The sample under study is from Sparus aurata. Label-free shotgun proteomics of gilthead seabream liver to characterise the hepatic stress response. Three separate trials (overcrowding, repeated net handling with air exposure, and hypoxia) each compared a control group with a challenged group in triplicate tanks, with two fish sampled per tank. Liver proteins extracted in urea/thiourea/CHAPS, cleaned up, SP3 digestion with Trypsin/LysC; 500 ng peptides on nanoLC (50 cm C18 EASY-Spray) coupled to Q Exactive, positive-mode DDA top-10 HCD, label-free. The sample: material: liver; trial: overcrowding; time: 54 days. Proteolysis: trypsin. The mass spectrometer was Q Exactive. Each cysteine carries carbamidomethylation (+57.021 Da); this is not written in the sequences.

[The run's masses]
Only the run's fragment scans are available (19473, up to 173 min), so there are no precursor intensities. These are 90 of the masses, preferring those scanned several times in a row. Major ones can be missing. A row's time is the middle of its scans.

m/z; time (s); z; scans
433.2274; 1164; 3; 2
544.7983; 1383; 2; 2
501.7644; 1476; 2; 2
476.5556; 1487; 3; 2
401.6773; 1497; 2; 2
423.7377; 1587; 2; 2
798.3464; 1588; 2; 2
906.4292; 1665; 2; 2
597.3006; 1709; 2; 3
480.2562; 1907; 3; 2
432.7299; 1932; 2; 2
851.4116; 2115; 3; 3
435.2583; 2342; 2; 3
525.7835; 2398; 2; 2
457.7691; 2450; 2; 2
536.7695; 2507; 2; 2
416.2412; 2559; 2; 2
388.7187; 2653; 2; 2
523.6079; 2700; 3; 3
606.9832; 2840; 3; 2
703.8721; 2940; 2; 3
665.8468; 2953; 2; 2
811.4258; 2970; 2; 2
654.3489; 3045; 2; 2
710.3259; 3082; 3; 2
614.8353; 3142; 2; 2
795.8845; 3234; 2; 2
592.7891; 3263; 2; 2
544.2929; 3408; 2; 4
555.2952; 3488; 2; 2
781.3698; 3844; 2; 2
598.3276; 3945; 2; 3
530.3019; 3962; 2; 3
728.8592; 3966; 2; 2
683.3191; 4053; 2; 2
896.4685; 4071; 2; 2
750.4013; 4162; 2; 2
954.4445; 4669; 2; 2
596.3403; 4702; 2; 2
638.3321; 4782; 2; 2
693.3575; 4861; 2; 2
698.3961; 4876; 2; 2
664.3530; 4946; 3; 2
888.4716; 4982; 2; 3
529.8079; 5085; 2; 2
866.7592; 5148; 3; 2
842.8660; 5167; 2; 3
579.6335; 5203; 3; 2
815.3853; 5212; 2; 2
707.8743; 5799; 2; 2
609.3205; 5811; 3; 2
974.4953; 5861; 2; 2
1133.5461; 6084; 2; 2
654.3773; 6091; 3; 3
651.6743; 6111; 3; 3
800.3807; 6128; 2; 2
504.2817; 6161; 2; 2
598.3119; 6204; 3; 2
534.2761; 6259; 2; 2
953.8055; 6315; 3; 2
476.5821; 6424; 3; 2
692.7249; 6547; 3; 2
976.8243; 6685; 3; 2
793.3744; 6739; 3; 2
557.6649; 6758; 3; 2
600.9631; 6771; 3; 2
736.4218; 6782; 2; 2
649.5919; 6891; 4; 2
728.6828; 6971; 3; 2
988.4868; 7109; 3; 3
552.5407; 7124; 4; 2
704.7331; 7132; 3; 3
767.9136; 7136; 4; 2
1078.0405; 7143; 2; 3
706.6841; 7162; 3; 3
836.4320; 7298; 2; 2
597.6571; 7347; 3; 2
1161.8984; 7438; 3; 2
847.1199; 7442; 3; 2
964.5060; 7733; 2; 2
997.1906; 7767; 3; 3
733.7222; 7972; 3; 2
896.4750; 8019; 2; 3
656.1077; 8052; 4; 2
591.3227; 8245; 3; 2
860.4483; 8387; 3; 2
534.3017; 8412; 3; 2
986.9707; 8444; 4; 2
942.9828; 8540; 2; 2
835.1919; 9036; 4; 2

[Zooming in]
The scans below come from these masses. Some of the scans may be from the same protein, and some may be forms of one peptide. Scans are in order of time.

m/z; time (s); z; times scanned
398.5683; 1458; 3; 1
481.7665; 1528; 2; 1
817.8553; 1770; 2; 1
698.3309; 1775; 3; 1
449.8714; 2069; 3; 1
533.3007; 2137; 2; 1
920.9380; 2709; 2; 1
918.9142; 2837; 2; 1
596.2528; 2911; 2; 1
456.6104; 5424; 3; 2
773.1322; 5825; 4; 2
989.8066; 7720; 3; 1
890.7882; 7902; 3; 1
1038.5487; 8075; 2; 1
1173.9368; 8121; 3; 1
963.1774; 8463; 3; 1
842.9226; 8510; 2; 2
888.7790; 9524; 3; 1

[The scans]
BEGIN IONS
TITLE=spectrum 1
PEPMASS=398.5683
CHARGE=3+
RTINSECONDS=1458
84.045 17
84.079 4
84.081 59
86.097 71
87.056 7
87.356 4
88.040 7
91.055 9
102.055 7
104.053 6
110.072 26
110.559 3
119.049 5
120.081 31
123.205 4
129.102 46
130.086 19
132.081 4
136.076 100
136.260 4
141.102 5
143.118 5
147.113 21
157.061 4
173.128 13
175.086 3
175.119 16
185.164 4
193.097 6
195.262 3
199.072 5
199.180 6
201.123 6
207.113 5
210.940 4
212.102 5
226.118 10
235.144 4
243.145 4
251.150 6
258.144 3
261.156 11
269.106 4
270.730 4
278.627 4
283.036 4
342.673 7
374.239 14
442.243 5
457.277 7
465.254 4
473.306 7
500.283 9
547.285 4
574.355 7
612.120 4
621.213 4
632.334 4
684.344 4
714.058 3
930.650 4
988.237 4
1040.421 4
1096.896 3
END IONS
Peaks accounted for: imm(K-NH3) (84.081); imm(L/I) (86.097); imm(N) (87.056); y1-H2O (129.102); y1-NH3 (130.086); imm(Y) (136.076); b3-H2O++ (141.102); y1 (147.113); y2-H2O (243.145); y2 (261.156); y3 (374.239); b5 (457.277); y4 (473.306); y5 (574.355)
Possible sequences:
#1 KVATGYTVINK (high)
Protein: Homogentisate 1,2-dioxygenase (HGD, A0A671WMF0)

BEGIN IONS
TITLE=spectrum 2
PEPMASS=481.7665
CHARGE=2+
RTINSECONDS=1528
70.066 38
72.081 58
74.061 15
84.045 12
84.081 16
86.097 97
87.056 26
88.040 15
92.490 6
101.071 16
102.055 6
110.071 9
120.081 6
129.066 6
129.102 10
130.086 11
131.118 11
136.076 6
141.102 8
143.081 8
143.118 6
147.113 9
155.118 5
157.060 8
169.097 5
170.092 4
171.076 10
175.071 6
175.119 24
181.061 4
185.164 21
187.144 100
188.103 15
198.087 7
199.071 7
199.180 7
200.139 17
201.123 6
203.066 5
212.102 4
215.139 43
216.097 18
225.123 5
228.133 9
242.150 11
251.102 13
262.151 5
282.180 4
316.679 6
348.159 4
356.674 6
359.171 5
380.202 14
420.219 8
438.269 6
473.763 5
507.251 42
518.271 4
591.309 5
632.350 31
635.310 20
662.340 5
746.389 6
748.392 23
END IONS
Peaks accounted for: a1 (74.061); imm(Q-NH3) (84.045); imm(L/I) (86.097); imm(Q) (101.071); internal-SS-H2O (157.060); internal-SS (175.071); y1 (175.119); a2 (187.144); internal-QS-CO (188.103); internal-QS-H2O (198.087); b2 (215.139); internal-QS (216.097); internal-LQ (242.150); y2 (262.151); y4 (420.219); b4-H2O (438.269); y5 (507.251); y6 (635.310); y7 (748.392)
Possible sequences:
#1 TLLQSSASR (high)
Protein: Proliferation-associated 2G4, a (PA2G4, A0A671WCM6)

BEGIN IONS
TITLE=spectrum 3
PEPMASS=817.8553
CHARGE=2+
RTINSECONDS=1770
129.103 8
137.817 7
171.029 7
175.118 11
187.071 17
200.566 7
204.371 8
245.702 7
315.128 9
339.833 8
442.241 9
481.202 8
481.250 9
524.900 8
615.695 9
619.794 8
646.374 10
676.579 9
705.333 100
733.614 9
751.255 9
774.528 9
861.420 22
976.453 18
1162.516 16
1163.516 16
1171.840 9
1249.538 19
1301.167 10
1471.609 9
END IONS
Peaks accounted for: no assignments
Possible sequences: unidentified

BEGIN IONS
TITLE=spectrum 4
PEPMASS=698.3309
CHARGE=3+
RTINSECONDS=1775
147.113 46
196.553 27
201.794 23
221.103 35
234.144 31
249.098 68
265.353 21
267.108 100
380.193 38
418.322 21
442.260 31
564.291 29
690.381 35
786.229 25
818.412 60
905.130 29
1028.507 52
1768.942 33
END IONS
Peaks accounted for: y1 (147.113); y2 (234.144); b2-H2O (249.098); b2 (267.108); b3 (380.193); y13++ (564.291); y8 (690.381); y12 (1028.507)
Possible sequences:
#1 EHLVDNEEVSGGHAGAGSLSK (fairly high)
Protein: GIPC PDZ domain containing family, member 2 (GIPC2, A0A671VAG8)

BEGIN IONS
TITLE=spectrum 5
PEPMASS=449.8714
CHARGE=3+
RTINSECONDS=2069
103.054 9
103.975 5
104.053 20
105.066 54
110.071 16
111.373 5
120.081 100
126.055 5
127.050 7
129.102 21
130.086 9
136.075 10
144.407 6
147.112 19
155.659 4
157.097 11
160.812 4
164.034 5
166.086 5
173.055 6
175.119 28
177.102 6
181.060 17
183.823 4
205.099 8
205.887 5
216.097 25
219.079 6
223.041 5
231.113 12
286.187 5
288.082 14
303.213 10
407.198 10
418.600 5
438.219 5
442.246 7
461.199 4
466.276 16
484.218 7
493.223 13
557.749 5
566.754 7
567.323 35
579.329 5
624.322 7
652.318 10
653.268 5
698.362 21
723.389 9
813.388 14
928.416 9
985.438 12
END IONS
Peaks accounted for: imm(M) (104.053); imm(F) (120.081); imm(Y) (136.075); internal-GD (173.055); y1 (175.119); b2 (216.097); y2-NH3 (286.187); internal-GDD (288.082); y2 (303.213); y6++ (407.198); y3 (466.276); y8-H2O++ (484.218); y8++ (493.223); y9-H2O++ (557.749); y9++ (566.754); y4 (567.323); y5 (698.362); y6 (813.388); y7 (928.416); y8 (985.438)
Possible sequences:
#1 SQFGDDMTYKR (high)
Protein: UDP-glucuronosyltransferase (UGT1A1, A0A671XNX3)

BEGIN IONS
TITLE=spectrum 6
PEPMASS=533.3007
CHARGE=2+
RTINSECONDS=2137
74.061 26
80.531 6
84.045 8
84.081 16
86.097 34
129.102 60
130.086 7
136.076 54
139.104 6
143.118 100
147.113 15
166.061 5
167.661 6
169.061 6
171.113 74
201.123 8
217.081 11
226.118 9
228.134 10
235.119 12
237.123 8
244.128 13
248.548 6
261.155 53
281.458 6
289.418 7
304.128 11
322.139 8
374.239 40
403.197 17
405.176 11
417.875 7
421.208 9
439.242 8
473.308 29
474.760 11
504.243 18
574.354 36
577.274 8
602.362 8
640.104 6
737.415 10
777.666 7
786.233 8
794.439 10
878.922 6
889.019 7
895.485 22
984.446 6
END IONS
Relative to scan 1, this peptide measures about 128.10 Da lighter. The peaks in common include that scan's y1, y2, y3, y4 and y5.
Peaks accounted for: imm(T) (74.061); imm(K-NH3) (84.081); imm(L/I) (86.097); y1-H2O (129.102); y1-NH3 (130.086); imm(Y) (136.076); a2 (143.118); y1 (147.113); b2 (171.113); internal-TV (201.123); internal-IN (228.134); y2-NH3 (244.128); y2 (261.155); internal-TGY-H2O (304.128); internal-TGY (322.139); y3 (374.239); internal-GYTV (421.208); y8-H2O++ (439.242); y4 (473.308); y9-H2O++ (474.760); y5 (574.354); y6 (737.415); y7 (794.439); y8 (895.485)
Possible sequences:
#1 VATGYTVINK (high)
Protein: Homogentisate 1,2-dioxygenase (HGD, A0A671WMF0)

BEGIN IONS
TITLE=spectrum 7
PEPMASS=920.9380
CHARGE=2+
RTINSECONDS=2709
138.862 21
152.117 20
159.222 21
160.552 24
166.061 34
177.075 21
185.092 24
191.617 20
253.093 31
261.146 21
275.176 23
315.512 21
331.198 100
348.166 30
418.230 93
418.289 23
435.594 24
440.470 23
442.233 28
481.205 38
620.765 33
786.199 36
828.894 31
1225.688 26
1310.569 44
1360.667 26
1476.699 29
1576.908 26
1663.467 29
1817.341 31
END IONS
Peaks accounted for: b1 (166.061); internal-SP (185.092); b2 (253.093); y3 (331.198); b3-H2O (348.166); y4 (418.230); b4 (481.205); b13 (1310.569); y14 (1360.667)
Possible sequences:
#1 (+27.99)-HSLDTNNEGGSVAISPSK (low)
Protein: pancreatic elastase II (LOC115584397, A0A671X997), if the peptide is right

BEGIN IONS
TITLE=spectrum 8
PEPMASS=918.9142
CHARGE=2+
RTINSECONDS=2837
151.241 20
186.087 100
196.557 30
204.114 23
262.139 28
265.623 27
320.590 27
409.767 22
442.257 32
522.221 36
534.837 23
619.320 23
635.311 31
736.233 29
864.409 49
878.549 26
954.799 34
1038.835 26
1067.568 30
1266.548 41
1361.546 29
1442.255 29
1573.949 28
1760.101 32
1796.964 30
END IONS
Peaks accounted for: b2 (186.087); y2 (262.139); y4 (522.221); y5 (635.311); y7 (864.409); y11 (1266.548)
Possible sequences:
#1 GQLSGQSGEETQLEMDK (fairly high)
Protein: Alkaline phosphatase (ALPL, A0A671XEZ1)

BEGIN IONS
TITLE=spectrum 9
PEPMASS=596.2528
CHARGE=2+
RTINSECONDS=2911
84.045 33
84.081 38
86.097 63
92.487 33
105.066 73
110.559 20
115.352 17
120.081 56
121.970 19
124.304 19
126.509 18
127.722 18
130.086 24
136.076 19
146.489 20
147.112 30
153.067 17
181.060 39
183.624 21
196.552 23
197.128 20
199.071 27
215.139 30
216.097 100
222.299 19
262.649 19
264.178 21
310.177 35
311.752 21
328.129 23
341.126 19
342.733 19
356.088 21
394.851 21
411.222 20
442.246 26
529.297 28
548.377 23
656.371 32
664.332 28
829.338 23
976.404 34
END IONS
Relative to scan 5, this peptide measures about 156.10 Da lighter. Shared peaks include that scan's b2. Shifted by that mass: that scan's y2 to 147.112 (y1 here), y3 to 310.177 (y2 here), y4 to 411.222 (y3 here), y8 to 829.338 (y7 here).
Peaks accounted for: imm(Q-NH3) (84.045); imm(K-NH3) (84.081); imm(F) (120.081); y1-NH3 (130.086); imm(Y) (136.076); y1 (147.112); b2-NH3 (199.071); b2 (216.097); y2 (310.177); y3 (411.222); y7 (829.338); y8 (976.404)
Possible sequences:
#1 SQFGDDMTYK (high)
Protein: UDP-glucuronosyltransferase (UGT1A1, A0A671XNX3)

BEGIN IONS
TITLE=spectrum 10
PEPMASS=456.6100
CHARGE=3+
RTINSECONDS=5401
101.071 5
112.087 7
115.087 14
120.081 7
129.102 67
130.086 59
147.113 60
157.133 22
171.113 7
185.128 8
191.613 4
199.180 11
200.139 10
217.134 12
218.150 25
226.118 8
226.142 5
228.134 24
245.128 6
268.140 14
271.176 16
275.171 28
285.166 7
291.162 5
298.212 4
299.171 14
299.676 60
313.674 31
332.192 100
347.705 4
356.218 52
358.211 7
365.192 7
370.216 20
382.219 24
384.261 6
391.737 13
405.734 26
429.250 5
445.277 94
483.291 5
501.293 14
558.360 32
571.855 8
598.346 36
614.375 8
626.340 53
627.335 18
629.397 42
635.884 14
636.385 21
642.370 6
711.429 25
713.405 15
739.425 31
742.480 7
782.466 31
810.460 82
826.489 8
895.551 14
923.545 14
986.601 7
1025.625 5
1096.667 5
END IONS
Peaks accounted for: imm(Q) (101.071); imm(R-NH3) (112.087); imm(F) (120.081); y1-H2O (129.102); y1-NH3 (130.086); y1 (147.113); internal-LA-CO (157.133); internal-LG (171.113); internal-LA (185.128); b3++ (191.613); y2-H2O (200.139); internal-PF-CO (217.134); y2 (218.150); b2 (226.118); internal-LGG (228.134); internal-PF (245.128); y3 (275.171); internal-QR (285.166); internal-LAI (298.212); internal-LGGA (299.171); b5++ (313.674); y4 (332.192); internal-PFL (358.211); b3-NH3 (365.192); b6++ (370.216); b3 (382.219); b7++ (405.734); internal-PFLA (429.250); y5 (445.277); y6 (558.360); y11++ (571.855); a5 (598.346); b5 (626.340); y7 (629.397); y12++ (635.884); y12++ isotope (636.385); a6 (711.429); b6 (739.425); y8 (742.480); a7 (782.466); b7 (810.460); a8 (895.551); b8 (923.545); y10 (986.601)
Possible sequences:
#1 PQRPFLAILGGAK (high)
Protein: Phosphoglycerate kinase (PGK2, A0A671UGW5)

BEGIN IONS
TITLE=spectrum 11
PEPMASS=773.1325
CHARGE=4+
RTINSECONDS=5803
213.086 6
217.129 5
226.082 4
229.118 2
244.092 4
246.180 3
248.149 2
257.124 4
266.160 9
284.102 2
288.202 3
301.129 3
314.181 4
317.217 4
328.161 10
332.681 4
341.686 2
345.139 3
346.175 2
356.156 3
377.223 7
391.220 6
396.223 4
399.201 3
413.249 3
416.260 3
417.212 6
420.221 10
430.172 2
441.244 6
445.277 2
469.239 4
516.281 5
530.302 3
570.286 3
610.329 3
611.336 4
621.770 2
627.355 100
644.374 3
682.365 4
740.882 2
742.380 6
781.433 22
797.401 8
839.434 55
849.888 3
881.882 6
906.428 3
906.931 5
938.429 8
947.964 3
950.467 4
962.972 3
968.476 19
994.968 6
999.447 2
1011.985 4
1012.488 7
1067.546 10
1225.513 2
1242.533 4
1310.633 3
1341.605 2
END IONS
Peaks accounted for: internal-PD (213.086); internal-EN-H2O (226.082); internal-EV (229.118); internal-EN (244.092); b2-H2O (248.149); b2 (266.160); y2 (288.202); internal-NW (301.129); y5++ (314.181); b6-H2O++ (332.681); b6++ (341.686); internal-TEN (345.139); internal-PFT (346.175); internal-PSGN (356.156); b7++ (391.220); y3 (416.260); internal-PFTA (417.212); y7++ (420.221); internal-ENW (430.172); internal-PSGNL (469.239); internal-PFTAV (516.281); y4 (530.302); internal-PSGNLT (570.286); y5-NH3 (610.329); y5 (627.355); b6 (682.365); y6 (742.380); b7 (781.433); b15++ (797.401); y7 (839.434); y8-H2O (950.467); y8 (968.476); b18++ (1011.985); b18++ isotope (1012.488); y9 (1067.546); y11 (1310.633)
Possible sequences:
#1 HKPFTAVPSGNLTENWNEVEPDPNQLR (high)
Protein: Homogentisate 1,2-dioxygenase (HGD, A0A671WMF0)

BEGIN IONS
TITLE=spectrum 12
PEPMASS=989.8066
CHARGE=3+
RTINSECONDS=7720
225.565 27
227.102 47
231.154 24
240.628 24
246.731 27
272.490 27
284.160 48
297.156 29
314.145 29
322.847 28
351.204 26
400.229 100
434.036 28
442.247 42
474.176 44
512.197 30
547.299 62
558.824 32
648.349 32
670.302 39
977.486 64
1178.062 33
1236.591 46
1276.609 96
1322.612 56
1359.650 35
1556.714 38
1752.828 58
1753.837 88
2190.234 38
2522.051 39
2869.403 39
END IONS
Peaks accounted for: internal-PVS (284.160); b3 (314.145); y3 (400.229); b4 (474.176); y4 (547.299); y5 (648.349); b6 (670.302); y8 (977.486); y12 (1322.612); y14 (1556.714); y16 (1752.828); y16 isotope (1753.837)
Possible sequences:
#1 ANQCPVPVSYVPVSFSGNSPTMTFPQR (fairly high)
Protein: UDP-glucuronosyltransferase (UGT1A1, A0A671XNX3)

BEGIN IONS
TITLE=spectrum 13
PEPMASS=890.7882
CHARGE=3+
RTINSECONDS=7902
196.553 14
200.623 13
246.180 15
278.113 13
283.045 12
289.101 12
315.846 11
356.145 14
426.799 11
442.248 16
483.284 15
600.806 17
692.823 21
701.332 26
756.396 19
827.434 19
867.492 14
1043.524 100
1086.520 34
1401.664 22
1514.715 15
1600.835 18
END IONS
Peaks accounted for: y2 (246.180); internal-PEE (356.145); b14-NH3++ (692.823); b14++ (701.332); b7 (756.396); b8 (827.434); y9 (1043.524); b11 (1086.520); b14 (1401.664)
Possible sequences:
#1 IGDRTNVAGSDLSDLLPEEIEAEVK (fairly high)
Protein: Nucleolar protein 58 (NOP58, A0A671Z2C6)

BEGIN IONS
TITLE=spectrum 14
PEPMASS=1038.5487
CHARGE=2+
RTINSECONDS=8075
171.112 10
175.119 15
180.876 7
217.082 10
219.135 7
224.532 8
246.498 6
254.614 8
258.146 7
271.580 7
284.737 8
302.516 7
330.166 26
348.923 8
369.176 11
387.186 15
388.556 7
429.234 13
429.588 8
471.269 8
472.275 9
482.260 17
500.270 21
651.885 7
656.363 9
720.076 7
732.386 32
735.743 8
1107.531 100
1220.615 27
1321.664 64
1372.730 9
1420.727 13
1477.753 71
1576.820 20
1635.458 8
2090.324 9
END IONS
Peaks accounted for: b2 (171.112); y1 (175.119); internal-SE (217.082); b3 (258.146); internal-SEL (330.166); b4-H2O (369.176); b4 (387.186); internal-VSEL (429.234); a5 (472.275); b5-H2O (482.260); b5 (500.270); b7 (656.363); y6 (732.386); y9 (1107.531); y10 (1220.615); y11 (1321.664); y12 (1420.727); y13 (1477.753); y14 (1576.820)
Possible sequences:
#1 AVSELVGVTLPYDSLEEVR (high)
Protein: NADH-ubiquinone oxidoreductase 75 kDa subunit, mitochondrial (NDUFS1, A0A671UI22)

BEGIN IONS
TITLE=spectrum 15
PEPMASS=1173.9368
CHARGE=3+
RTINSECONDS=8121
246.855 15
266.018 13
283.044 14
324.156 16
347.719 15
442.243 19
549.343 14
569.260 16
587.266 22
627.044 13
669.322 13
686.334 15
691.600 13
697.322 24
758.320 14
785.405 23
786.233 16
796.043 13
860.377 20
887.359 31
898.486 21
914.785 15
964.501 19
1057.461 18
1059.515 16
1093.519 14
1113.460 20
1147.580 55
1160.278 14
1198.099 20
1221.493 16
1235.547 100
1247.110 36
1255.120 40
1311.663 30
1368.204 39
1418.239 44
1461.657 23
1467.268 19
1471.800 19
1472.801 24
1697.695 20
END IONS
Peaks accounted for: b6-H2O (569.260); b6 (587.266); b7 (686.334); b8 (785.405); b9 (898.486); y19++ (964.501); y23++ (1147.580); y24++ (1198.099); y25++ (1255.120); y26++ (1311.663); y27++ (1368.204); y29++ (1467.268); y14 (1471.800); y14 isotope (1472.801)
Possible sequences:
#1 EATGVEVVLINTPPGDVNAGDLGLGAVPGREAEFR (fairly high)
Protein: Putative hydroxypyruvate isomerase (HYI, A0A671X8A8)

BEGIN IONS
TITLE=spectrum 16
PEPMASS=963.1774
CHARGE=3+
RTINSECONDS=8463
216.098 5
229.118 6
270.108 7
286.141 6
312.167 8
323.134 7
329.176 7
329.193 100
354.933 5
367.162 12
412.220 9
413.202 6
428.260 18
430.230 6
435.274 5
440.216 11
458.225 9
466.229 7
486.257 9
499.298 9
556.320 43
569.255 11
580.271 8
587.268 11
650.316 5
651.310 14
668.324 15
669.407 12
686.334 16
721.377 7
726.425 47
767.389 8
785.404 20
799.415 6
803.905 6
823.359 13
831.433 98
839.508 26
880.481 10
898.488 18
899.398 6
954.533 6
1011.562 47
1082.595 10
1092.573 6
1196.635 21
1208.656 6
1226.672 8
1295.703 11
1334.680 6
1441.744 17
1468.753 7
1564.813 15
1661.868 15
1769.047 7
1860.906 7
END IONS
Relative to scan 15, the neutral mass is about 632.28 Da lighter. Recurring here: that scan's b6, b7, b8 and b9. Shifted by that mass, divided by the ion's charge: that scan's y14 to 839.508 (y9 here), y23++ to 831.433 (y18++ here).
Peaks accounted for: internal-NT (216.098); internal-VE (229.118); internal-PGD (270.108); internal-GVE (286.141); y3-NH3 (312.167); y3 (329.193); internal-PPGD (367.162); y4 (428.260); a5 (430.230); b5-H2O (440.216); b5 (458.225); internal-PPGDV (466.229); y5 (499.298); y6 (556.320); b6-H2O (569.255); internal-PPGDVN (580.271); b6 (587.268); b7-H2O (668.324); y7 (669.407); b7 (686.334); y8 (726.425); b8-H2O (767.389); b8 (785.404); y18++ (831.433); y9 (839.508); b9-H2O (880.481); b9 (898.488); y10 (954.533); b10 (1011.562); y12 (1082.595); y13 (1196.635); b12-H2O (1208.656); b12 (1226.672); y14 (1295.703); y17 (1564.813); y18 (1661.868)
Possible sequences:
#1 EATGVEVVLINTPPGDVNAGDLGLGAVPGR (high)
Protein: Putative hydroxypyruvate isomerase (HYI, A0A671X8A8)

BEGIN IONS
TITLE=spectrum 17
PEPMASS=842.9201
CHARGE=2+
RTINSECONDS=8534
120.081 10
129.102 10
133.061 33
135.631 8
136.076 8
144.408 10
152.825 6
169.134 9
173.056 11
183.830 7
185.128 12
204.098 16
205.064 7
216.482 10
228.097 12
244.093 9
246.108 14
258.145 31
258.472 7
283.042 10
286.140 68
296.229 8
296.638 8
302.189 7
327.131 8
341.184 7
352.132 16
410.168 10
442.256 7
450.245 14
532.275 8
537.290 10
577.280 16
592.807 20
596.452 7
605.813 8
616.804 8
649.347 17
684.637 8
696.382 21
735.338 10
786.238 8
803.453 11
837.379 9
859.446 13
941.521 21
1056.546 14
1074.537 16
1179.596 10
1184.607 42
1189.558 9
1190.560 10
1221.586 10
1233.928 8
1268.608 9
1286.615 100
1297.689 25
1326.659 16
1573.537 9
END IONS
Peaks accounted for: imm(F) (120.081); imm(Y) (136.076); b2 (173.056); a3 (258.145); b3 (286.140); internal-PDN (327.131); y4 (450.245); y6 (696.382); y7 (859.446); y9 (1074.537); y10 (1189.558); y10 isotope (1190.560); y11-H2O (1268.608); y11 (1286.615)
Possible sequences:
#1 DGLLPDNTYFVGFAR (high)
Protein: Glucose-6-phosphate 1-dehydrogenase (G6PD, A0A671XWC8)
Likely also present: VTELRGWVDQILAAN [z=2] - y1 (133.061); y2 (204.098); b8 (941.521); b9 (1056.546); b10 (1184.607); b11 (1297.689)

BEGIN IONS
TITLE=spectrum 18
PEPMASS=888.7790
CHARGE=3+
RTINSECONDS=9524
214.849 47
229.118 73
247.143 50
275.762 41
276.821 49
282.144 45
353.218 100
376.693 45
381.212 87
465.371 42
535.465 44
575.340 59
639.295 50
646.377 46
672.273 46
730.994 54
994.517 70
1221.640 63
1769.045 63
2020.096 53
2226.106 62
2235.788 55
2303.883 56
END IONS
Peaks accounted for: b3 (282.144); a4 (353.218); b4 (381.212); y5 (575.340); b6 (639.295); y6 (646.377); y9 (994.517); y11 (1221.640)
Possible sequences:
#1 (-17.03)-QAVVEEMEAVFVQNLNYAADILSK (fairly high)
Protein: Putative hydroxypyruvate isomerase (HYI, A0A671X8A8)

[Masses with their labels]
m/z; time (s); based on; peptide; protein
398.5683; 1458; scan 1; KVATGYTVINK; HGD
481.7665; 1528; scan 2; TLLQSSASR; PA2G4
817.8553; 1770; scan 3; no label; -
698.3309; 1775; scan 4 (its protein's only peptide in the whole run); EHLVDNEEVSGGHAGAGSLSK; GIPC2 (rests on one peptide)
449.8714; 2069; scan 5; SQFGDDMTYKR; UGT1A1
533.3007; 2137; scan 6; VATGYTVINK; HGD
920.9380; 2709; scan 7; (+27.99)-HSLDTNNEGGSVAISPSK (only a guess); pancreatic elastase II (A0A671X997), if the peptide is right
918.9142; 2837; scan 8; GQLSGQSGEETQLEMDK; ALPL
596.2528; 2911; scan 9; SQFGDDMTYK; UGT1A1
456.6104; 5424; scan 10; PQRPFLAILGGAK; PGK2
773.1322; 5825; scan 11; HKPFTAVPSGNLTENWNEVEPDPNQLR; HGD
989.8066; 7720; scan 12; ANQCPVPVSYVPVSFSGNSPTMTFPQR; UGT1A1
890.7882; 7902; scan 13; IGDRTNVAGSDLSDLLPEEIEAEVK; NOP58
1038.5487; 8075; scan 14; AVSELVGVTLPYDSLEEVR; NDUFS1
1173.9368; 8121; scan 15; EATGVEVVLINTPPGDVNAGDLGLGAVPGREAEFR; HYI
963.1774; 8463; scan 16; EATGVEVVLINTPPGDVNAGDLGLGAVPGR; HYI
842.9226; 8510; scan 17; DGLLPDNTYFVGFAR; G6PD
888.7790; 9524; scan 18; (-17.03)-QAVVEEMEAVFVQNLNYAADILSK; HYI

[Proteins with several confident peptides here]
- Scans 1, 6 and 11: 3 peptides of Homogentisate 1,2-dioxygenase (HGD, A0A671WMF0). These scans cover residues 70-96 and 248-258 of its 453 residues.
- Scans 5, 9 and 12: 3 peptides of UDP-glucuronosyltransferase (UGT1A1, A0A671XNX3). These scans cover residues 182-208 and 235-245 of its 528 residues.
- Scans 15, 16 and 18: 3 peptides of Putative hydroxypyruvate isomerase (HYI, A0A671X8A8). These scans cover residues 53-87 and 119-142 of its 245 residues.